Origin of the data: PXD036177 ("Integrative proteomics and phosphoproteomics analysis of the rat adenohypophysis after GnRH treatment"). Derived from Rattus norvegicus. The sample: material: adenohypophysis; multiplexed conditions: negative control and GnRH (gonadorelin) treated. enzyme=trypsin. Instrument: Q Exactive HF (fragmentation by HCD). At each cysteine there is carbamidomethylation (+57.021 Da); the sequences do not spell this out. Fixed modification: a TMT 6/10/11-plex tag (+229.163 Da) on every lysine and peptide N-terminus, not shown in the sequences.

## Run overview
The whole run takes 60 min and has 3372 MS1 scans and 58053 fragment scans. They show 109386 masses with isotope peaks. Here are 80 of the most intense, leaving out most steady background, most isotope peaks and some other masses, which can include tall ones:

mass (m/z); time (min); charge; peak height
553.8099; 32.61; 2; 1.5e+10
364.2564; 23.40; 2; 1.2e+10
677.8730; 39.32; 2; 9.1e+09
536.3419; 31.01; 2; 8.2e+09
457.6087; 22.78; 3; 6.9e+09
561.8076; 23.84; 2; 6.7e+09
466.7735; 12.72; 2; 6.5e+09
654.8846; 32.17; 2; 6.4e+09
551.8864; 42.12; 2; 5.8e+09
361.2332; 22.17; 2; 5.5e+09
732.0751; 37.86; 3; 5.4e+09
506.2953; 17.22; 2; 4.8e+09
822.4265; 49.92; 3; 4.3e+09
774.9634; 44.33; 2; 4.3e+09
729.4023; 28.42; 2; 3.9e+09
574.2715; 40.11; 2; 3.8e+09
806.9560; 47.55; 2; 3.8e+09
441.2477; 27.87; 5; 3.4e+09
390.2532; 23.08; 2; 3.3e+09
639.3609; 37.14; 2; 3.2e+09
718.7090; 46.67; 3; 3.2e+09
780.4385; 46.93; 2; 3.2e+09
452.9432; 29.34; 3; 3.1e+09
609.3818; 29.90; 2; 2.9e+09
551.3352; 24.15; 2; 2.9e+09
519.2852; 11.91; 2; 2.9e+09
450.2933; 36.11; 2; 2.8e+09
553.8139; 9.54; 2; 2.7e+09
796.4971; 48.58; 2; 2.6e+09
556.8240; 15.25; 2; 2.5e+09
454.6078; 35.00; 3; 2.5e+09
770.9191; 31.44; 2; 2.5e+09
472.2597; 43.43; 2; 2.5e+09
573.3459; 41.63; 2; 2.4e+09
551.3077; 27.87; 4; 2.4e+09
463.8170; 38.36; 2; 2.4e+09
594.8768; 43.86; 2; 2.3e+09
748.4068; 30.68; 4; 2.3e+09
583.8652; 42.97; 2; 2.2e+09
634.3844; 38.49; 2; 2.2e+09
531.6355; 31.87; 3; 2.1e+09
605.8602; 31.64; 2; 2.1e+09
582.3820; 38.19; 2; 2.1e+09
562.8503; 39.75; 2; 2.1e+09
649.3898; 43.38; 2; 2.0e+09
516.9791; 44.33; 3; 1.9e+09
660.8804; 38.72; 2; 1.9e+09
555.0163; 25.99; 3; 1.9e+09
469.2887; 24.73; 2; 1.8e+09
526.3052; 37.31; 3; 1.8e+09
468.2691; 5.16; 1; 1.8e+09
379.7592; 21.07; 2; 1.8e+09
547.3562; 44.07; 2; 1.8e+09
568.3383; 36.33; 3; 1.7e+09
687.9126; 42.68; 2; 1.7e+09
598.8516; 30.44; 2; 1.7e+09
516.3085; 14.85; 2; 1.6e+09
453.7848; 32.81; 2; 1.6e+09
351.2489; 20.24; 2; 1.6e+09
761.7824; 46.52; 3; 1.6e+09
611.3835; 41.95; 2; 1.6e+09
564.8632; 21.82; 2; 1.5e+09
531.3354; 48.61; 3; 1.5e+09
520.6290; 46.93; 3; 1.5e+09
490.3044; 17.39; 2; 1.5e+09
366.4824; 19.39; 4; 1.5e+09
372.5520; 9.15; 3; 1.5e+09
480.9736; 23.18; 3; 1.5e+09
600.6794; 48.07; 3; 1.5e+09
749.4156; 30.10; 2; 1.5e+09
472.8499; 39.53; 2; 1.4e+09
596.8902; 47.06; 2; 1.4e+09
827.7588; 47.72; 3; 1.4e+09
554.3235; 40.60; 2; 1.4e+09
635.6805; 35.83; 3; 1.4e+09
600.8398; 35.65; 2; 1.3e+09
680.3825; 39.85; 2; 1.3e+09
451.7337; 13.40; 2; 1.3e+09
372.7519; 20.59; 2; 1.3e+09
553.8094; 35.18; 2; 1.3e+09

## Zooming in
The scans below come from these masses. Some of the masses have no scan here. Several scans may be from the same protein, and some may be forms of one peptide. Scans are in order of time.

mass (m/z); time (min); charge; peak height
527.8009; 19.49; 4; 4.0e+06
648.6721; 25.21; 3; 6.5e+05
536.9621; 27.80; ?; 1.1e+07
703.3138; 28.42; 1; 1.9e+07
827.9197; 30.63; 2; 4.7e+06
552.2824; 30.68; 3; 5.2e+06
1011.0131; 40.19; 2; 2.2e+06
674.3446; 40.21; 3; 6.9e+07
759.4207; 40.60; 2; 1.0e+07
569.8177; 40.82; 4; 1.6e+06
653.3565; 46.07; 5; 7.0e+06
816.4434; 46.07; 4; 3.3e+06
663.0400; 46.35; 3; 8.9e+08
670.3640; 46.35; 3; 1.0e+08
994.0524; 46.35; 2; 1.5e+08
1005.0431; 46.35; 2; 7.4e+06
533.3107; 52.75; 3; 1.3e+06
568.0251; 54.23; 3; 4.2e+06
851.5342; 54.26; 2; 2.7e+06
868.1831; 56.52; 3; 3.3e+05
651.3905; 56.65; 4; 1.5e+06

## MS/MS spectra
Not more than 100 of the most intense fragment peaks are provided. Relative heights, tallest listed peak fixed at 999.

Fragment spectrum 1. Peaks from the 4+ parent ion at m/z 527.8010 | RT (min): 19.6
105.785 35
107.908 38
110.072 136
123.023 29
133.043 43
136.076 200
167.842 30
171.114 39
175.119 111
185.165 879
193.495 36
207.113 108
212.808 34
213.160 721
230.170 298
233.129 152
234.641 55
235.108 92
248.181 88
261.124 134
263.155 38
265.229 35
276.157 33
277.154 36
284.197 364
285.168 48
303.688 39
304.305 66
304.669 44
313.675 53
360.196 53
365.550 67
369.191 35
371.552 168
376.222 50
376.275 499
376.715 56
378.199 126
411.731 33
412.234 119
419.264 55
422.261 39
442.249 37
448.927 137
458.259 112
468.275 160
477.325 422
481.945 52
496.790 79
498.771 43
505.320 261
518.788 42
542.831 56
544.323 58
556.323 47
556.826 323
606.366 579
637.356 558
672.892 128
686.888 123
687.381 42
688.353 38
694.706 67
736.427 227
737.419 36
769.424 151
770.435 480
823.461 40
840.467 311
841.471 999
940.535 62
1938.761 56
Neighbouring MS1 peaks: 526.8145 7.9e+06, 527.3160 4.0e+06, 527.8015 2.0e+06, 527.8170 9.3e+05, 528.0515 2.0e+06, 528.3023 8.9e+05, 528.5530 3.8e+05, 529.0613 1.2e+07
Sequence: THTGEKPYVCTK
Confidence: 0.99
Source protein: Zinc finger and SCAN domain containing 21 (Zscan21, Q6AXN8)
Matched peaks: 376.275: y(1) +K | 477.325: y(2) +T | 637.356: y(3) +C | 736.427: y(4) +V | 498.771: y(6)++ +PY | 770.435: y(9)++ +GEK | 468.275: b(2) +TH | 234.641: b(2)++ | 285.168: b(3)++ +T | 313.675: b(4)++ +G | 378.199: b(5)++ +E | 556.826: b(6)++ +K | 371.552: b(6)+++ | 686.888: b(8)++ +PY | 458.259: b(8)+++ | 360.196: y(4)-NH3++ | 276.157: b(3)-H2O++ | 304.669: b(4)-H2O++ | 369.191: b(5)-H2O++ | 110.072: imm(H) | 133.043: imm(C(cam)) | 136.076: imm(Y) | 230.170: intact tag

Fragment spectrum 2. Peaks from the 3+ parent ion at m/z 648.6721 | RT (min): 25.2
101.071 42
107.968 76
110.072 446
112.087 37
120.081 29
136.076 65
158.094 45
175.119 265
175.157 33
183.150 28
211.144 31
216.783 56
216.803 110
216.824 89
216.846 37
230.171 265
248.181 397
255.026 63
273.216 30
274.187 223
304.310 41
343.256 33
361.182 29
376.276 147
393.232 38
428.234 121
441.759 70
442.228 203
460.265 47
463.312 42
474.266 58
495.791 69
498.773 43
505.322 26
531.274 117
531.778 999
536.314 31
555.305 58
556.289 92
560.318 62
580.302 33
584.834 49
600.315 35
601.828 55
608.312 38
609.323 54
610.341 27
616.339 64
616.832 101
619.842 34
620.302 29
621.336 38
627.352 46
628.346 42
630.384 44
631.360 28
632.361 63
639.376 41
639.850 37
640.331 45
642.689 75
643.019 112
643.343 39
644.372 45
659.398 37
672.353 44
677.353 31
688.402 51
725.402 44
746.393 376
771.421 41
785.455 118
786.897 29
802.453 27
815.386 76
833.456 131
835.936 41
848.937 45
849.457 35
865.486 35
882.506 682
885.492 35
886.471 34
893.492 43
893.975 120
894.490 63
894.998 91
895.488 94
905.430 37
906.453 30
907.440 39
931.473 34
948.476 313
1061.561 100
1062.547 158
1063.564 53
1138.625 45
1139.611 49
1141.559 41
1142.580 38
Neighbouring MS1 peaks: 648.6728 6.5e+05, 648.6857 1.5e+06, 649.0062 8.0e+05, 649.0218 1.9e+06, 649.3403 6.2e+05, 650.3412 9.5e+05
Sequence: LGGSSDHIDSSVTGVQR
Confidence: 0.99
Source protein: NEDD4-binding protein 1 (N4bp1, D3ZT79)
Matched peaks: 175.119: y(1) +R | 560.318: y(5) | 833.456: y(8) +SSV | 948.476: y(9) +D | 1061.561: y(10) +I | 343.256: b(1) +L | 631.360: b(5) | 746.393: b(6) +D | 442.228: b(7)++ +H | 498.773: b(8)++ +I | 556.289: b(9)++ +D | 158.094: y(1)-NH3 | 101.071: imm(Q) | 110.072: imm(H) | 112.087: imm(R-NH3) | 230.171: intact tag

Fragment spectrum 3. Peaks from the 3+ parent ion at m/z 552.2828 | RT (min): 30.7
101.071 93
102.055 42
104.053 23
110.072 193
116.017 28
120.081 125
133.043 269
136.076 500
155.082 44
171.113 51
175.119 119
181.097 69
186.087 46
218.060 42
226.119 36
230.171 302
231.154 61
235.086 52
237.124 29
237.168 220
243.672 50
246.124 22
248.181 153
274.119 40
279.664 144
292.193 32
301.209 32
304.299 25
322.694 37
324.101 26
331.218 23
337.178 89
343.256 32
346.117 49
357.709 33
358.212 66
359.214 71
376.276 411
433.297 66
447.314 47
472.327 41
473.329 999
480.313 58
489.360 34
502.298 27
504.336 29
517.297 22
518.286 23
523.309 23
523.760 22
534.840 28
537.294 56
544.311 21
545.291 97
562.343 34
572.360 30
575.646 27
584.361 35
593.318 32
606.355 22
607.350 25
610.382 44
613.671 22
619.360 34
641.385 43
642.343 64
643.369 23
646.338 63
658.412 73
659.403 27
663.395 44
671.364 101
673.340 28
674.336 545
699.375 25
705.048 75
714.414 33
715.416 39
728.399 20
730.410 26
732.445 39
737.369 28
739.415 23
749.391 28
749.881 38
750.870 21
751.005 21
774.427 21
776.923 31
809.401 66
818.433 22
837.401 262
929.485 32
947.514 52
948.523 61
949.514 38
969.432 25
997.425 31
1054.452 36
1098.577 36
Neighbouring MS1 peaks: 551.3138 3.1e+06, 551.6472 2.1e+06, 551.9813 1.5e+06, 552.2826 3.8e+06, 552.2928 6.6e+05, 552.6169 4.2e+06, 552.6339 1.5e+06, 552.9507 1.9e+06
Sequence: EWEYCGQPK
Confidence: 0.99
Source protein: Peptidyl-tRNA hydrolase 2, mitochondrial (Ptrh2, F6S1A7)
Matched peaks: 376.276: y(1) +K | 473.329: y(2) +P | 237.168: y(2)++ | 658.412: y(4) +GQ | 818.433: y(5) +C | 359.214: b(1) +E | 545.291: b(2) +W | 674.336: b(3) +E | 837.401: b(4) +Y | 997.425: b(5) +C | 1054.452: b(6) +G | 584.361: y(3)-NH3 | 641.385: y(4)-NH3 | 331.218: a(1) | 517.297: a(2) | 646.338: a(3) | 809.401: a(4) | 969.432: a(5) | 186.087: internal-GQ | 218.060: internal-CG | 226.119: internal-QP | 324.101: internal-YC | 346.117: internal-CGQ | 101.071: imm(Q) | 102.055: imm(E) | 133.043: imm(C(cam)) | 136.076: imm(Y) | 230.171: intact tag

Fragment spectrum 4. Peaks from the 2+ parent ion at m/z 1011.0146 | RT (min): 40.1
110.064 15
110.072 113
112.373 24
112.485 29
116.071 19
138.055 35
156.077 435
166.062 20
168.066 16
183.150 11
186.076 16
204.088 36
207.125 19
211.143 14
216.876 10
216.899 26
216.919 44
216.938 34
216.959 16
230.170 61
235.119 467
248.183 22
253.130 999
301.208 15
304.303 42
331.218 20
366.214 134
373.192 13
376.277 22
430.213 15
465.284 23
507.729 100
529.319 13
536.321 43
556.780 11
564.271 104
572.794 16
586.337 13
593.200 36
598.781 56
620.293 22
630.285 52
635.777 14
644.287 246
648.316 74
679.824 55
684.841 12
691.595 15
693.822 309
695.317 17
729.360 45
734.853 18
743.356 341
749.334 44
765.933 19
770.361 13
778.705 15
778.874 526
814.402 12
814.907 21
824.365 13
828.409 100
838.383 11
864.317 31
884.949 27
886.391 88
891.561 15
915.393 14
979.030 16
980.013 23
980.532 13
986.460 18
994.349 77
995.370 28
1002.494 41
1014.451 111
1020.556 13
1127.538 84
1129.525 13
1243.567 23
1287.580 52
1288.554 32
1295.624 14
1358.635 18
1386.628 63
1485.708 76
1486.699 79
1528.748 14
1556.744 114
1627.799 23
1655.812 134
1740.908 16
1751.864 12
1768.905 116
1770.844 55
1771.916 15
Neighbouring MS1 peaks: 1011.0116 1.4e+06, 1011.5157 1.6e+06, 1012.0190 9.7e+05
Sequence: TCEEHQLCVVAVLPH
Confidence: 0.99
Source protein: Protein disulfide-isomerase A6 (Pdia6, Q63081)
Matched peaks: 156.077: y(1) +H | 253.130: y(2) +P | 366.214: y(3) +L | 465.284: y(4) +V | 536.321: y(5) +A | 331.218: b(1) +T | 620.293: b(3) +CE | 749.334: b(4) +E | 886.391: b(5) +H | 1014.451: b(6) +Q | 1127.538: b(7) +L | 564.271: b(7)++ | 644.287: b(8)++ +C | 1386.628: b(9) +V | 693.822: b(9)++ | 1485.708: b(10) +V | 743.356: b(10)++ | 1556.744: b(11) +A | 778.874: b(11)++ | 1655.812: b(12) +V | 828.409: b(12)++ | 1768.905: b(13) +L | 884.949: b(13)++ | 235.119: y(2)-H2O | 635.777: b(8)-NH3++ | 770.361: b(11)-NH3++ | 1751.864: b(13)-NH3 | 986.460: a(6) | 1358.635: a(9) | 1528.748: a(11) | 1740.908: a(13) | 1002.494: prec-NH3++ | 183.150: internal-LP-CO | 211.143: internal-LP | 373.192: internal-LCV | 430.213: internal-CVVA | 110.072: imm(H) | 230.170: intact tag | 1486.699: b(10) M+1

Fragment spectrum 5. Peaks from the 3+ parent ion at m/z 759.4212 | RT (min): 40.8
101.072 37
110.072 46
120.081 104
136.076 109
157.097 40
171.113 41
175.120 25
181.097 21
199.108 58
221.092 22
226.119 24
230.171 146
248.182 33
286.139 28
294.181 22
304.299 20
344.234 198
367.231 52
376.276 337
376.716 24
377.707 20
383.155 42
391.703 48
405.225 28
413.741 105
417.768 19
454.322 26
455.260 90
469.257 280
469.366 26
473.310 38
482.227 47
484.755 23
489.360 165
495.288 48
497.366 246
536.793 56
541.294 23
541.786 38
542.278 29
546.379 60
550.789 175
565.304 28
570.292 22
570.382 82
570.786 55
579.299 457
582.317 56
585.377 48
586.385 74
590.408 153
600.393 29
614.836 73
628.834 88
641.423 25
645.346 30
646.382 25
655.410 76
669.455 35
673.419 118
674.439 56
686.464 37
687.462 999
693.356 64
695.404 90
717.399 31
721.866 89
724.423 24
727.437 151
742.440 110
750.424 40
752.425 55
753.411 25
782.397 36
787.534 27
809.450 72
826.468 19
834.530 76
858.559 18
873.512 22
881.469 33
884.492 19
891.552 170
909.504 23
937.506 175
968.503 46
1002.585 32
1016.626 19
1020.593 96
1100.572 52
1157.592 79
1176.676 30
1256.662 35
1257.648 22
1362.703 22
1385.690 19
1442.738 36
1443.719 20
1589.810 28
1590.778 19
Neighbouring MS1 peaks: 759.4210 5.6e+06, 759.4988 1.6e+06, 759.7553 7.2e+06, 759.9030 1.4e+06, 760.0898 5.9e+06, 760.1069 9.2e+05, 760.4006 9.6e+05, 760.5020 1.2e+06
Sequence: HQSLGGQYGVQ[Deamidated]GFPTIK
Confidence: 0.99
Source protein: Protein disulfide-isomerase A6 (Pdia6, Q63081)
Matched peaks: 376.276: y(1) +K | 489.360: y(2) +I | 590.408: y(3) +T | 687.462: y(4) +P | 344.234: y(4)++ | 834.530: y(5) +F | 417.768: y(5)++ | 891.552: y(6) +G | 1020.593: y(7) +Q[Deamidated] | 1176.676: y(9) +GV | 367.231: b(1) +H | 495.288: b(2) +Q | 582.317: b(3) +S | 695.404: b(4) +L | 752.425: b(5) +G | 376.716: b(5)++ | 809.450: b(6) +G | 405.225: b(6)++ | 937.506: b(7) +Q | 469.257: b(7)++ | 1100.572: b(8) +Y | 550.789: b(8)++ | 1157.592: b(9) +G | 579.299: b(9)++ | 1256.662: b(10) +V | 628.834: b(10)++ | 1385.690: b(11) +Q[Deamidated] | 693.356: b(11)++ | 721.866: b(12)++ +G | 669.455: y(4)-H2O | 1002.585: y(7)-H2O | 541.786: b(8)-H2O++ | 542.278: b(8)-NH3++ | 570.292: b(9)-H2O++ | 570.786: b(9)-NH3++ | 753.411: prec-H2O+++ | 157.097: internal-GV | 171.113: internal-LG | 181.097: internal-PT-H2O | 199.108: internal-PT | 221.092: internal-YG | 286.139: internal-GVQ[Deamidated] | 101.072: imm(Q) | 110.072: imm(H) | 120.081: imm(F) | 136.076: imm(Y) | 230.171: intact tag

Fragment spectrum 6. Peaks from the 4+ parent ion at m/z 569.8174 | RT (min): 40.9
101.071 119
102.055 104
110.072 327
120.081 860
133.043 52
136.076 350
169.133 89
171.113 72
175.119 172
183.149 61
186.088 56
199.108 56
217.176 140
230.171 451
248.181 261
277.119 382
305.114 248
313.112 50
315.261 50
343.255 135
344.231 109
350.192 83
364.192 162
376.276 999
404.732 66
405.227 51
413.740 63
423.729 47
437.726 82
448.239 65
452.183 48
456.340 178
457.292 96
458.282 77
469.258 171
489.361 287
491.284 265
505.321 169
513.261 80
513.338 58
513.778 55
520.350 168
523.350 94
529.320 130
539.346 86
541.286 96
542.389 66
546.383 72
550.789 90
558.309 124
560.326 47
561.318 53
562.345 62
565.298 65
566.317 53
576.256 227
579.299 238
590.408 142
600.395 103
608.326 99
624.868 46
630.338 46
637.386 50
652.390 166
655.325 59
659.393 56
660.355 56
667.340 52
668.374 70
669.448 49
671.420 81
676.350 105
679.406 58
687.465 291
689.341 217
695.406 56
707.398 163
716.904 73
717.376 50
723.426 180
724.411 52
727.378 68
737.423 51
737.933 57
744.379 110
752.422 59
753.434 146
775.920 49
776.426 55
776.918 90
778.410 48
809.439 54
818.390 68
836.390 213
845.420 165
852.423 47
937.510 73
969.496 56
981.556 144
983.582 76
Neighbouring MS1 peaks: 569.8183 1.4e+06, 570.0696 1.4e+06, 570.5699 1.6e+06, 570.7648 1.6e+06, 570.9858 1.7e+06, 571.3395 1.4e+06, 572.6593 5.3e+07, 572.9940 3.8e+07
The same neutral mass as scan 5, in a different charge state and at about the same time. The peaks in common include that scan's b(7)++, b(8)++, b(9)++, y(1), y(2), y(3), y(4) and y(4)++.
Sequence: HQSLGGQYGVQ[Deamidated]GFPTIK
Confidence: 0.90
Source protein: Protein disulfide-isomerase A6 (Pdia6, Q63081)
Matched peaks: 376.276: y(1) +K | 489.361: y(2) +I | 590.408: y(3) +T | 687.465: y(4) +P | 344.231: y(4)++ | 695.406: b(4) | 752.422: b(5) +G | 809.439: b(6) +G | 405.227: b(6)++ | 937.510: b(7) +Q | 469.258: b(7)++ | 550.789: b(8)++ +Y | 579.299: b(9)++ +G | 669.448: y(4)-H2O | 565.298: b(3)-NH3 | 101.071: imm(Q) | 110.072: imm(H) | 120.081: imm(F) | 136.076: imm(Y) | 230.171: intact tag

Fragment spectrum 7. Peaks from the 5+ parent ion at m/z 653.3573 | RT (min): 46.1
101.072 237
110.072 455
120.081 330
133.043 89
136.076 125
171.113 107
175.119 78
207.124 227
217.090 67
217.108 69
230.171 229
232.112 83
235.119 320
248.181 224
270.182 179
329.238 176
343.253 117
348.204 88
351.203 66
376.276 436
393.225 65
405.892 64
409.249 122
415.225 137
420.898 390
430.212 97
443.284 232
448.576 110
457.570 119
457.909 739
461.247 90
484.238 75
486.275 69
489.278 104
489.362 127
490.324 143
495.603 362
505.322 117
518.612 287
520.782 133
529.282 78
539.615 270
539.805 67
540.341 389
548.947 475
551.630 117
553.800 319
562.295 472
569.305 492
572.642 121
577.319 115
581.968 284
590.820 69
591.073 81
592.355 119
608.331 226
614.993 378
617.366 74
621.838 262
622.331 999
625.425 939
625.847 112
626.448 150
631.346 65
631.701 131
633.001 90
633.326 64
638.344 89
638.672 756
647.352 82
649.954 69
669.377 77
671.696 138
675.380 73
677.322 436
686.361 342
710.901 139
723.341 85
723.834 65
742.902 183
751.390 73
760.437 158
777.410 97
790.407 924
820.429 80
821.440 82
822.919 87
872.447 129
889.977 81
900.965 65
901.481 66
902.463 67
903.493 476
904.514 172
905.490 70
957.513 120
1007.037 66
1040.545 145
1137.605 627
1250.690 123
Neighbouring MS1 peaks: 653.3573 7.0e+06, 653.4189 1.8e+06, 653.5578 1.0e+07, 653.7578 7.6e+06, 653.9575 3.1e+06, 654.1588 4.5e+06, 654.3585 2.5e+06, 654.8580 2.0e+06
Sequence: KTCEEHQLCVVAVLPHILDTGATGR
Confidence: 0.99
Source protein: Protein disulfide-isomerase A6 (Pdia6, Q63081)
Matched peaks: 175.119: y(1) +R | 461.247: y(5) | 562.295: y(6) +T | 677.322: y(7) +D | 790.407: y(8) +L | 903.493: y(9) +I | 1040.545: y(10) +H | 520.782: y(10)++ | 1137.605: y(11) +P | 569.305: y(11)++ | 1250.690: y(12) +L | 625.847: y(12)++ | 675.380: y(13)++ +V | 710.901: y(14)++ +A | 760.437: y(15)++ +V | 889.977: y(17)++ +CV | 489.278: b(4)++ | 553.800: b(5)++ +E | 622.331: b(6)++ +H | 415.225: b(6)+++ | 686.361: b(7)++ +Q | 457.909: b(7)+++ | 742.902: b(8)++ +L | 495.603: b(8)+++ | 822.919: b(9)++ +C | 548.947: b(9)+++ | 872.447: b(10)++ +V | 581.968: b(10)+++ | 614.993: b(11)+++ +V | 957.513: b(12)++ +A | 638.672: b(12)+++ | 1007.037: b(13)++ +V | 671.696: b(13)+++ | 649.954: prec-NH3^5 | 171.113: internal-VA | 207.124: internal-PH-CO | 235.119: internal-PH | 270.182: internal-VVA | 348.204: internal-LPH | 430.212: internal-CVVA | 101.072: imm(Q) | 110.072: imm(H) | 133.043: imm(C(cam)) | 230.171: intact tag

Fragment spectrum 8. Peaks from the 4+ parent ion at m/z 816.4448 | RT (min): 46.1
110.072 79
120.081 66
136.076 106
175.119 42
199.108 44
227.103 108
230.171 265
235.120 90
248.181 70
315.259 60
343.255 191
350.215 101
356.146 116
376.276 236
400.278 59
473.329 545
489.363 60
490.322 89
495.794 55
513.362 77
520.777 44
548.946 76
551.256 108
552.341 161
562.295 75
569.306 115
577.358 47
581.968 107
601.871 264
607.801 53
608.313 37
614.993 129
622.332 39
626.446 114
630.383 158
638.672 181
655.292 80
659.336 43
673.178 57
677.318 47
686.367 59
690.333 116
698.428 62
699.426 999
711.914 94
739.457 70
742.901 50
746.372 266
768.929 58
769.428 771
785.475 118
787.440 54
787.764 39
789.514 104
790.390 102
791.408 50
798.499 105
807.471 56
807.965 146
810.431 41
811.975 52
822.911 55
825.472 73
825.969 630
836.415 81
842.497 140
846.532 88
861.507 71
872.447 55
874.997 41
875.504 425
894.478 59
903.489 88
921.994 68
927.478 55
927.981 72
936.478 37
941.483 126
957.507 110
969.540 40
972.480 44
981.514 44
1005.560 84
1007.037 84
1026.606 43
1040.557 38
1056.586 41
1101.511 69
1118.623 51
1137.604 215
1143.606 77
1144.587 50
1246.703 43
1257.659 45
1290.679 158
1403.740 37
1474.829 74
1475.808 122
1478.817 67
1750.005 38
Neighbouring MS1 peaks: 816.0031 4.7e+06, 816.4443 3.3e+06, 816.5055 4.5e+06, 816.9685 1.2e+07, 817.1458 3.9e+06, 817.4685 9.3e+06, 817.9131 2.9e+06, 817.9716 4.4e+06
Same neutral mass as scan 7, at another charge and at about the same time. The peaks in common include scan 7's y(1), y(6), y(7), y(9), y(10), y(10)++, y(11) and y(11)++.
Sequence: KTCEEHQLCVVAVLPHILDTGATGR
Confidence: 0.99
Source protein: Protein disulfide-isomerase A6 (Pdia6, Q63081)
Matched peaks: 175.119: y(1) +R | 562.295: y(6) | 677.318: y(7) +D | 903.489: y(9) +IL | 1040.557: y(10) +H | 520.777: y(10)++ | 1137.604: y(11) +P | 569.306: y(11)++ | 1143.606: y(21)++ | 622.332: b(6)++ | 686.367: b(7)++ +Q | 742.901: b(8)++ +L | 822.911: b(9)++ +C | 548.946: b(9)+++ | 872.447: b(10)++ +V | 581.968: b(10)+++ | 921.994: b(11)++ +V | 614.993: b(11)+++ | 957.507: b(12)++ +A | 638.672: b(12)+++ | 1007.037: b(13)++ +V | 110.072: imm(H) | 230.171: intact tag
Likely interfering peptide: KGMNTLVGYDLVPEPK (3+, m/z 816.81): 376.276: y(1) | 473.329: y(2) | 699.426: y(4) | 798.499: y(5) | 1026.606: y(7) | 1750.005: b(12)

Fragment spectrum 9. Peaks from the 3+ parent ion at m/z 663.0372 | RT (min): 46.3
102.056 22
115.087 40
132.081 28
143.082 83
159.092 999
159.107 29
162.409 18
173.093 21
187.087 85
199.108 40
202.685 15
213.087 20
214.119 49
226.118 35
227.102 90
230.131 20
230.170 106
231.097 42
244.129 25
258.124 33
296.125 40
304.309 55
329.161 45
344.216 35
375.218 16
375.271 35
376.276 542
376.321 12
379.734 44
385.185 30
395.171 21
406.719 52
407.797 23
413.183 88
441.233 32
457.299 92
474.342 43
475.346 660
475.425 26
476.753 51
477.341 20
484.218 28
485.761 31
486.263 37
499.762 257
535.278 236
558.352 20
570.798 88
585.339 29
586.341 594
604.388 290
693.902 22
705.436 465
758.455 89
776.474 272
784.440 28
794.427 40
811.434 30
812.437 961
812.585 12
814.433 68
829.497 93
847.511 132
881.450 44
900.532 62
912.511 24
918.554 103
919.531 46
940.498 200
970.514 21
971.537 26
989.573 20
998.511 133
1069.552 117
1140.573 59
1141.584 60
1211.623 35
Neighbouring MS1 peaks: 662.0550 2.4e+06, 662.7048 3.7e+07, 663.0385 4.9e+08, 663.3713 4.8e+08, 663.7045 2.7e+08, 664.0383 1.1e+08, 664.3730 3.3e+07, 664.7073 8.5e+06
Sequence: NLEPEWAAAATEVK
Confidence: 0.99
Source protein: Protein disulfide-isomerase A6 (Pdia6, Q63081)
Matched peaks: 376.276: y(1) +K | 475.346: y(2) +V | 604.388: y(3) +E | 705.436: y(4) +T | 776.474: y(5) +A | 847.511: y(6) +A | 918.554: y(7) +A | 344.216: b(1) +N | 457.299: b(2) +L | 586.341: b(3) +E | 812.437: b(5) +PE | 998.511: b(6) +W | 1069.552: b(7) +A | 1211.623: b(9) +AA | 758.455: y(5)-H2O | 379.734: y(5)-H2O++ | 829.497: y(6)-H2O | 900.532: y(7)-H2O | 794.427: b(5)-H2O | 784.440: a(5) | 115.087: internal-AA-CO | 143.082: internal-AA | 173.093: internal-AT | 199.108: internal-EP-CO | 213.087: internal-TE-H2O | 214.119: internal-AAA | 226.118: internal-AAT-H2O | 227.102: internal-EP | 230.131: internal-WA-CO | 231.097: internal-TE | 244.129: internal-AAT | 258.124: internal-WA | 329.161: internal-WAA | 395.171: internal-PEW-H2O | 413.183: internal-PEW | 484.218: internal-PEWA | 102.056: imm(E) | 159.092: imm(W) | 230.170: intact tag

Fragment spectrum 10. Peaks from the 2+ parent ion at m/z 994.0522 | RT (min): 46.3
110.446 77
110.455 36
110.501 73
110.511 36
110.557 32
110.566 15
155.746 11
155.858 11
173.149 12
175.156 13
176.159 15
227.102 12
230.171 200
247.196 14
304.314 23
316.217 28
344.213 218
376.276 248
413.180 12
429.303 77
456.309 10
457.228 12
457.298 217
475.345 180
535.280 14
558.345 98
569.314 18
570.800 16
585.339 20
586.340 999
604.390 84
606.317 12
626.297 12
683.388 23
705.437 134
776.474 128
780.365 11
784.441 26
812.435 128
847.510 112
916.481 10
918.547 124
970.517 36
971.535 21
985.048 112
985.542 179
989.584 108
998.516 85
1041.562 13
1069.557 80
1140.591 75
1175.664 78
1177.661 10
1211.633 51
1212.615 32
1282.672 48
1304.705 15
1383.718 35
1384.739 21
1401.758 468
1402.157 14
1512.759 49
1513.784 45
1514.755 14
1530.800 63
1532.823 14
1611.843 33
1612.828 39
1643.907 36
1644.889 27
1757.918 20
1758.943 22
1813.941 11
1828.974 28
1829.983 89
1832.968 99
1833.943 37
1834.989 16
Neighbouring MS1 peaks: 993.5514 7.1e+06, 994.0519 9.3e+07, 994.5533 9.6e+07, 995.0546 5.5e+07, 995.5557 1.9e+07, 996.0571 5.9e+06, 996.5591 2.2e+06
Same neutral mass as scan 9, at another charge and at about the same time. The peaks in common include scan 9's b(9), y(1), y(2), y(3), y(4), y(5), y(6) and y(7).
Sequence: NLEPEWAAAATEVK
Confidence: 0.99
Source protein: Protein disulfide-isomerase A6 (Pdia6, Q63081)
Matched peaks: 376.276: y(1) +K | 475.345: y(2) +V | 604.390: y(3) +E | 705.437: y(4) +T | 776.474: y(5) +A | 847.510: y(6) +A | 918.547: y(7) +A | 989.584: y(8) +A | 1175.664: y(9) +W | 1304.705: y(10) +E | 1401.758: y(11) +P | 1530.800: y(12) +E | 1643.907: y(13) +L | 344.213: b(1) +N | 457.298: b(2) +L | 586.340: b(3) +E | 683.388: b(4) +P | 812.435: b(5) +E | 998.516: b(6) +W | 1069.557: b(7) +A | 1140.591: b(8) +A | 1211.633: b(9) +A | 1282.672: b(10) +A | 1383.718: b(11) +T | 1512.759: b(12) +E | 1611.843: b(13) +V | 1384.739: y(11)-NH3 | 1513.784: y(12)-NH3 | 569.314: b(3)-NH3 | 316.217: a(1) | 429.303: a(2) | 558.345: a(3) | 784.441: a(5) | 970.517: a(6) | 1041.562: a(7) | 985.048: prec-H2O++ | 985.542: prec-NH3++ | 227.102: internal-EP | 413.180: internal-PEW | 626.297: internal-PEWAAA | 230.171: intact tag

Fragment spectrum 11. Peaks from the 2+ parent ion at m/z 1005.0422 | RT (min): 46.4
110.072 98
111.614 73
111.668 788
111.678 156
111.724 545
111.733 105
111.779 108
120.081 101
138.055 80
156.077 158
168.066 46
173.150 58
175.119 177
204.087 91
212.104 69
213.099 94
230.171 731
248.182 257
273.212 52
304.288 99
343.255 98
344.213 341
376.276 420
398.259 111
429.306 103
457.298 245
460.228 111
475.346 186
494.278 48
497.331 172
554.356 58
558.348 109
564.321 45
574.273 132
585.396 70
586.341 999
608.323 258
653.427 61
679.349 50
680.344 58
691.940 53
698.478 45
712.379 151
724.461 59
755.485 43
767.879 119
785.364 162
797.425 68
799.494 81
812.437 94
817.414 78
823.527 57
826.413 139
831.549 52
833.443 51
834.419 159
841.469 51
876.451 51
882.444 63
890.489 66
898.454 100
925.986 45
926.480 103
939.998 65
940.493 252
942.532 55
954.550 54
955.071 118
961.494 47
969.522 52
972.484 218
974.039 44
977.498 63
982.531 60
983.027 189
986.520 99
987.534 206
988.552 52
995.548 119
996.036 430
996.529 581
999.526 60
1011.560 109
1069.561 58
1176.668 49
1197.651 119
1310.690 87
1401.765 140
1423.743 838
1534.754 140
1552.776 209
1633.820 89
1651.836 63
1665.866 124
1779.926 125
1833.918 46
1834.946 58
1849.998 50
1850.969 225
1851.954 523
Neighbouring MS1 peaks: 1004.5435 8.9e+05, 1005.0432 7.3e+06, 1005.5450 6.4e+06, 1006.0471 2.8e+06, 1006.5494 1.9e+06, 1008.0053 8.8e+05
Against scan 10, this peptide measures about 21.98 Da heavier. Shared peaks include that scan's b(1), b(2), b(3), b(5), b(7), y(1) and y(2). Shifted by that mass: that scan's b(12) to 1534.754, b(13) to 1633.820, y(8) to 1011.560, y(9) to 1197.651, y(11) to 1423.743.
Sequence: NLEPEWAAAATEVK plus a sodium ion in place of a proton (+21.982 Da), site not determined
Confidence: 0.90
Source protein: Protein disulfide-isomerase A6 (Pdia6, Q63081)
Matched peaks: 376.276: y(1) +K | 475.346: y(2) +V | 1011.560: y(8) | 1197.651: y(9) +W | 1423.743: y(11) +PE | 712.379: y(11)++ | 1552.776: y(12) +E | 1665.866: y(13) +L | 833.443: y(13)++ | 344.213: b(1) +N | 457.298: b(2) +L | 586.341: b(3) +E | 812.437: b(5) +PE | 1069.561: b(7) +WA | 1534.754: b(12) | 1633.820: b(13) +V | 767.879: y(12)-H2O++ | 429.306: a(2) | 558.348: a(3) | 996.036: prec-H2O++ | 996.529: prec-NH3++ | 230.171: intact tag

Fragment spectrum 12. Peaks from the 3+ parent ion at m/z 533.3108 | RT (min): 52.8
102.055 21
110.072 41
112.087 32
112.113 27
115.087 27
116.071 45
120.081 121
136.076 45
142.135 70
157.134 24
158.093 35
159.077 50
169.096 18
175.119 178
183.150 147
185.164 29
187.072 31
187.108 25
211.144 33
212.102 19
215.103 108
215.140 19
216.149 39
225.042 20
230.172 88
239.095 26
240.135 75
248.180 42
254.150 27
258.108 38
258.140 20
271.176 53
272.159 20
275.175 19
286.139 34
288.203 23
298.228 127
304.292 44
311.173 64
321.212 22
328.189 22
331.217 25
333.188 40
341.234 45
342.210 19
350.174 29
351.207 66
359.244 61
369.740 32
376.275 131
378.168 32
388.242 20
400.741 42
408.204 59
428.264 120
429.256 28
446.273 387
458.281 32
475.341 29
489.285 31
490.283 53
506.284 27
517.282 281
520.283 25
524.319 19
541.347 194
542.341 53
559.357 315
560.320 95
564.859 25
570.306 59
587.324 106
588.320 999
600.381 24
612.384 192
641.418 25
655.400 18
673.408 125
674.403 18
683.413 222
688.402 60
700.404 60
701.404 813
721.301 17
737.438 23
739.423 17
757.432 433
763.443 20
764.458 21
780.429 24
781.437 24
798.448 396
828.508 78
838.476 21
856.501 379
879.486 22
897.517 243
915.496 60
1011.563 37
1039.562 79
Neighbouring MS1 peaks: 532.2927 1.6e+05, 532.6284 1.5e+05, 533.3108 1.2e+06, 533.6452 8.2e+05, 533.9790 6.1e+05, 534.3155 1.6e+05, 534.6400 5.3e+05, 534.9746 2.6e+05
Sequence: none found

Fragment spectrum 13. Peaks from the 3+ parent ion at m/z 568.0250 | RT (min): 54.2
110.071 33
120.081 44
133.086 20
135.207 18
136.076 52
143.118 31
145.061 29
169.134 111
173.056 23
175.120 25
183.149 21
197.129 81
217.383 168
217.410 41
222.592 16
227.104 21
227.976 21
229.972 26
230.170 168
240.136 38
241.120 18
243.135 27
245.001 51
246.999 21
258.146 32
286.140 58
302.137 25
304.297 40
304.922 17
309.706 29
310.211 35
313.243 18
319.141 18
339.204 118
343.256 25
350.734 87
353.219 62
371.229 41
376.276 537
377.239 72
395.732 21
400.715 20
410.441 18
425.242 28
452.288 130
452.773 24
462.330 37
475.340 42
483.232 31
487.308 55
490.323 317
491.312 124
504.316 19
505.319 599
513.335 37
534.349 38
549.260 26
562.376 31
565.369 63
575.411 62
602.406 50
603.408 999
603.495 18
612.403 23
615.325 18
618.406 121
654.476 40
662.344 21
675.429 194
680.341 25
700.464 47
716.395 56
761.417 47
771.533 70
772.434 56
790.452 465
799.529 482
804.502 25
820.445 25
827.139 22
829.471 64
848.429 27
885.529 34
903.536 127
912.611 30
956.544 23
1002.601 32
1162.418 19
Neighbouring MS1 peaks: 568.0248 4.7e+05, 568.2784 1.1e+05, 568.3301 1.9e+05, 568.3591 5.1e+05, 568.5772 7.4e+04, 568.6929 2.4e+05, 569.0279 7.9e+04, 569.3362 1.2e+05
Sequence: FLIPVLN[Deamidated]GLEK
Confidence: 0.99
Source protein: Symplekin scaffold protein (Sympk, A0A0G2K1E5)
Matched peaks: 376.276: y(1) +K | 505.319: y(2) +E | 618.406: y(3) +L | 309.706: y(3)++ | 675.429: y(4) +G | 790.452: y(5) +N[Deamidated] | 395.732: y(5)++ | 903.536: y(6) +L | 1002.601: y(7) +V | 377.239: b(1) +F | 490.323: b(2) +L | 603.408: b(3) +I | 700.464: b(4) +P | 799.529: b(5) +V | 912.611: b(6) +L | 487.308: y(2)-H2O | 885.529: y(6)-H2O | 462.330: a(2) | 575.411: a(3) | 771.533: a(5) | 145.061: internal-N[Deamidated]G-CO | 169.134: internal-PV-CO | 173.056: internal-N[Deamidated]G | 197.129: internal-PV | 243.135: internal-LE | 286.140: internal-LN[Deamidated]G | 310.211: internal-IPV | 425.242: internal-PVLN[Deamidated] | 120.081: imm(F) | 230.170: intact tag

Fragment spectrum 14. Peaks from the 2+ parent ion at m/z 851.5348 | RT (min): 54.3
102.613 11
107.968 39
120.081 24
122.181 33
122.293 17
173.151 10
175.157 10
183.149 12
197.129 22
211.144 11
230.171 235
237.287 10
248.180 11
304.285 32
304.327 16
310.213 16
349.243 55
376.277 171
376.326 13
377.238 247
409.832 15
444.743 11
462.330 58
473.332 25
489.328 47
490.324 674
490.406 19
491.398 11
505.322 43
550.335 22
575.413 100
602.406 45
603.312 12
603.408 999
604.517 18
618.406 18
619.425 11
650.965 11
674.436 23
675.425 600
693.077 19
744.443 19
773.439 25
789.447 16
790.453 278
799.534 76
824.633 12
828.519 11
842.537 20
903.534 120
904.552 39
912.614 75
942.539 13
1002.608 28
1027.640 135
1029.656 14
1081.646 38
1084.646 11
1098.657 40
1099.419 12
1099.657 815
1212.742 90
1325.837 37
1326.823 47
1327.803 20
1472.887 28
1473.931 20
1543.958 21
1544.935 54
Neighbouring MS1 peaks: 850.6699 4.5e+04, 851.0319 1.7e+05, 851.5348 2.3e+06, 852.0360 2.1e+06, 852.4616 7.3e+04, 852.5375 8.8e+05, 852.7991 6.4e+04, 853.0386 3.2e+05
The same neutral mass as scan 13, at another charge and at about the same time. The peaks in common include scan 13's b(6), y(1), y(2), y(3), y(4), y(5), y(6) and y(7).
Sequence: FLIPVLN[Deamidated]GLEK
Confidence: 0.99
Source protein: Symplekin scaffold protein (Sympk, A0A0G2K1E5)
Matched peaks: 376.277: y(1) +K | 505.322: y(2) +E | 618.406: y(3) +L | 675.425: y(4) +G | 790.453: y(5) +N[Deamidated] | 903.534: y(6) +L | 1002.608: y(7) +V | 1099.657: y(8) +P | 550.335: y(8)++ | 1212.742: y(9) +I | 1325.837: y(10) +L | 377.238: b(1) +F | 490.324: b(2) +L | 603.408: b(3) +I | 799.534: b(5) +PV | 912.614: b(6) +L | 1027.640: b(7) +N[Deamidated] | 1081.646: y(8)-H2O | 349.243: a(1) | 462.330: a(2) | 575.413: a(3) | 842.537: prec-H2O++ | 183.149: internal-IP-CO | 197.129: internal-PV | 211.144: internal-IP | 310.213: internal-IPV | 120.081: imm(F) | 230.171: intact tag

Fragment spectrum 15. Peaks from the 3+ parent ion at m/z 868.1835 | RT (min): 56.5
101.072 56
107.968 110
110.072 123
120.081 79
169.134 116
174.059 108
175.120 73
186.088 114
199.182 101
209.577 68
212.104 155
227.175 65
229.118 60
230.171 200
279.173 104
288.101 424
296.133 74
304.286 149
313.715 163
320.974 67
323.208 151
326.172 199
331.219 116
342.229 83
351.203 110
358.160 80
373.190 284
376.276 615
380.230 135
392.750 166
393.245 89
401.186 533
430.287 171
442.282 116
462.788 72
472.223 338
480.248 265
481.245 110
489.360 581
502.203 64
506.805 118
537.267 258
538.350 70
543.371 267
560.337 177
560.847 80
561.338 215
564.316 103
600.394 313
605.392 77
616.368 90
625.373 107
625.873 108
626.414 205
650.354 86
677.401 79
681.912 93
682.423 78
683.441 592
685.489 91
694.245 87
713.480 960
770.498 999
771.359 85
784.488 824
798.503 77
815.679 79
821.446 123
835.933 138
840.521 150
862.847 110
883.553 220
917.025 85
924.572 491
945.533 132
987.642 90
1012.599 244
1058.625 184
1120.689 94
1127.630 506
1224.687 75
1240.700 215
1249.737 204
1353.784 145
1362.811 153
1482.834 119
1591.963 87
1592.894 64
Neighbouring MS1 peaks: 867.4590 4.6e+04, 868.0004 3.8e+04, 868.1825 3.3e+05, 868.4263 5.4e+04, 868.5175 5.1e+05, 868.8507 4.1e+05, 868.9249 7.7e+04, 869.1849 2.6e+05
Sequence: TVLGIGPGPVELIDEVTGHLK
Confidence: 0.99
Source protein: Peptidyl-tRNA hydrolase 2, mitochondrial (Ptrh2, F6S1A7)
Matched peaks: 376.276: y(1) +K | 489.360: y(2) +L | 626.414: y(3) +H | 313.715: y(3)++ | 683.441: y(4) +G | 342.229: y(4)++ | 784.488: y(5) +T | 392.750: y(5)++ | 883.553: y(6) +V | 442.282: y(6)++ | 1012.599: y(7) +E | 506.805: y(7)++ | 1127.630: y(8) +D | 564.316: y(8)++ | 1240.700: y(9) +I | 1353.784: y(10) +L | 677.401: y(10)++ | 1482.834: y(11) +E | 917.025: y(15)++ | 945.533: y(16)++ +G | 331.219: b(1) +T | 430.287: b(2) +V | 543.371: b(3) +L | 600.394: b(4) +G | 713.480: b(5) +I | 770.498: b(6) +G | 924.572: b(8) +PG | 1120.689: b(10) +PV | 1249.737: b(11) +E | 1362.811: b(12) +L | 199.182: internal-LI-CO | 212.104: internal-GPG | 227.175: internal-LI | 229.118: internal-VE | 296.133: internal-TGH | 326.172: internal-PVE | 351.203: internal-PGPV | 358.160: internal-IDE | 480.248: internal-PGPVE | 110.072: imm(H) | 230.171: intact tag

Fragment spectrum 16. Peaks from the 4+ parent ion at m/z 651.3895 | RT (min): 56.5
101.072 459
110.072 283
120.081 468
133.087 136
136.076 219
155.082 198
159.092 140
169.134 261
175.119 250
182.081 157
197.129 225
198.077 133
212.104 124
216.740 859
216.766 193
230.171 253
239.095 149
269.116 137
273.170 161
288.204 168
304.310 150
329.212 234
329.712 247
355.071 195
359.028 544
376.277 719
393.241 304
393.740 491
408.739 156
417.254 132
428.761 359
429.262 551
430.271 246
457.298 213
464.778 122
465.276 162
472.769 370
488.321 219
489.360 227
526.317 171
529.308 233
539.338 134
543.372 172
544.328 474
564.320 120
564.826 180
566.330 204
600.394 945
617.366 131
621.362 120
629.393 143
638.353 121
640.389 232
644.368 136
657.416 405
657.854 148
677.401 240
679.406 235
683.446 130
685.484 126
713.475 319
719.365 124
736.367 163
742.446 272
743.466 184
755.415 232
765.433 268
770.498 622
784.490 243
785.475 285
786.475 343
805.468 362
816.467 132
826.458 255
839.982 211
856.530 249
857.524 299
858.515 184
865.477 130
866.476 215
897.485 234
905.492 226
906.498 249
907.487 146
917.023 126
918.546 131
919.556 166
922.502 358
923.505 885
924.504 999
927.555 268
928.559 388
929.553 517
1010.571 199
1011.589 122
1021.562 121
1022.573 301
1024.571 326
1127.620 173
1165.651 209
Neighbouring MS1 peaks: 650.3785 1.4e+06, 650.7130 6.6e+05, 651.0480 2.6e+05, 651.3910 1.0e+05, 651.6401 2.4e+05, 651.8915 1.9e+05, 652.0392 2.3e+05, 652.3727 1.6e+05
The same neutral mass as scan 15, in a different charge state and at about the same time. Shared peaks include scan 15's y(1), y(2), y(4), y(5), y(8), y(8)++, y(10)++ and y(15)++.
Sequence: TVLGIGPGPVELIDEVTGHLK
Confidence: 0.99
Source protein: Peptidyl-tRNA hydrolase 2, mitochondrial (Ptrh2, F6S1A7)
Matched peaks: 376.277: y(1) +K | 489.360: y(2) +L | 683.446: y(4) +GH | 784.490: y(5) +T | 1127.620: y(8) +DEV | 564.320: y(8)++ | 677.401: y(10)++ +LI | 839.982: y(13)++ +PVE | 917.023: y(15)++ +PG | 543.372: b(3) +TVL | 600.394: b(4) +G | 713.475: b(5) +I | 770.498: b(6) +G | 685.484: a(5) | 110.072: imm(H) | 230.171: intact tag
Likely interfering peptide: VQSLQAAVGTFESILR (3+, m/z 650.04): 175.119: y(1) | 288.204: y(2) | 457.298: b(2) | 488.321: y(4) | 544.328: b(3) | 617.366: y(5) | 657.416: b(4) | 785.475: b(5) | 865.477: y(7) | 922.502: y(8) | 927.555: b(7)

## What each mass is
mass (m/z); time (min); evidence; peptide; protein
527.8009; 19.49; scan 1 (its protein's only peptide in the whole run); THTGEKPYVCTK; Zscan21 (rests on one peptide)
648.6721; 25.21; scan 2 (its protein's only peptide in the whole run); LGGSSDHIDSSVTGVQR; N4bp1 (rests on one peptide)
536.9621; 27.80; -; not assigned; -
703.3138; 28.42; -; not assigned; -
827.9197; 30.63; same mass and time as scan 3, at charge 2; EWEYCGQPK; Ptrh2
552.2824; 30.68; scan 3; EWEYCGQPK; Ptrh2
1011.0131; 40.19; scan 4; TCEEHQLCVVAVLPH; Pdia6
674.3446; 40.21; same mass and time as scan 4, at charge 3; TCEEHQLCVVAVLPH; Pdia6
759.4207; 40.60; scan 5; HQSLGGQYGVQ[Deamidated]GFPTIK; Pdia6
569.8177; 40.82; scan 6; HQSLGGQYGVQ[Deamidated]GFPTIK; Pdia6
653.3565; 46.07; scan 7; KTCEEHQLCVVAVLPHILDTGATGR; Pdia6
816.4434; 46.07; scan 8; KTCEEHQLCVVAVLPHILDTGATGR; Pdia6
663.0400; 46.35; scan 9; NLEPEWAAAATEVK; Pdia6
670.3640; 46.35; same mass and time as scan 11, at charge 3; NLEPEWAAAATEVK and a sodium ion in place of a proton (+21.982 Da), position not fixed by the fragments; Pdia6
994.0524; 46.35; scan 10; NLEPEWAAAATEVK; Pdia6
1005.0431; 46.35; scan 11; NLEPEWAAAATEVK with a sodium ion in place of a proton (+21.982 Da); the site is not settled; Pdia6
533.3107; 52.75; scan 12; not assigned; -
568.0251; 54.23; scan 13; FLIPVLN[Deamidated]GLEK; Sympk
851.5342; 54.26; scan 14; FLIPVLN[Deamidated]GLEK; Sympk
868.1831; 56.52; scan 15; TVLGIGPGPVELIDEVTGHLK; Ptrh2
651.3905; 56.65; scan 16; TVLGIGPGPVELIDEVTGHLK; Ptrh2

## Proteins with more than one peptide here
- Scans 3, 15 and 16: 2 peptides of Peptidyl-tRNA hydrolase 2, mitochondrial (Ptrh2, F6S1A7). These scans cover residues 109-117 and 159-179 of its 181 residues.
- Scans 4, 5, 6, 7, 8, 9, 10 and 11: 4 peptides of Protein disulfide-isomerase A6 (Pdia6, Q63081). These scans cover residues 86-102, 195-208 and 289-313 of its 440 residues.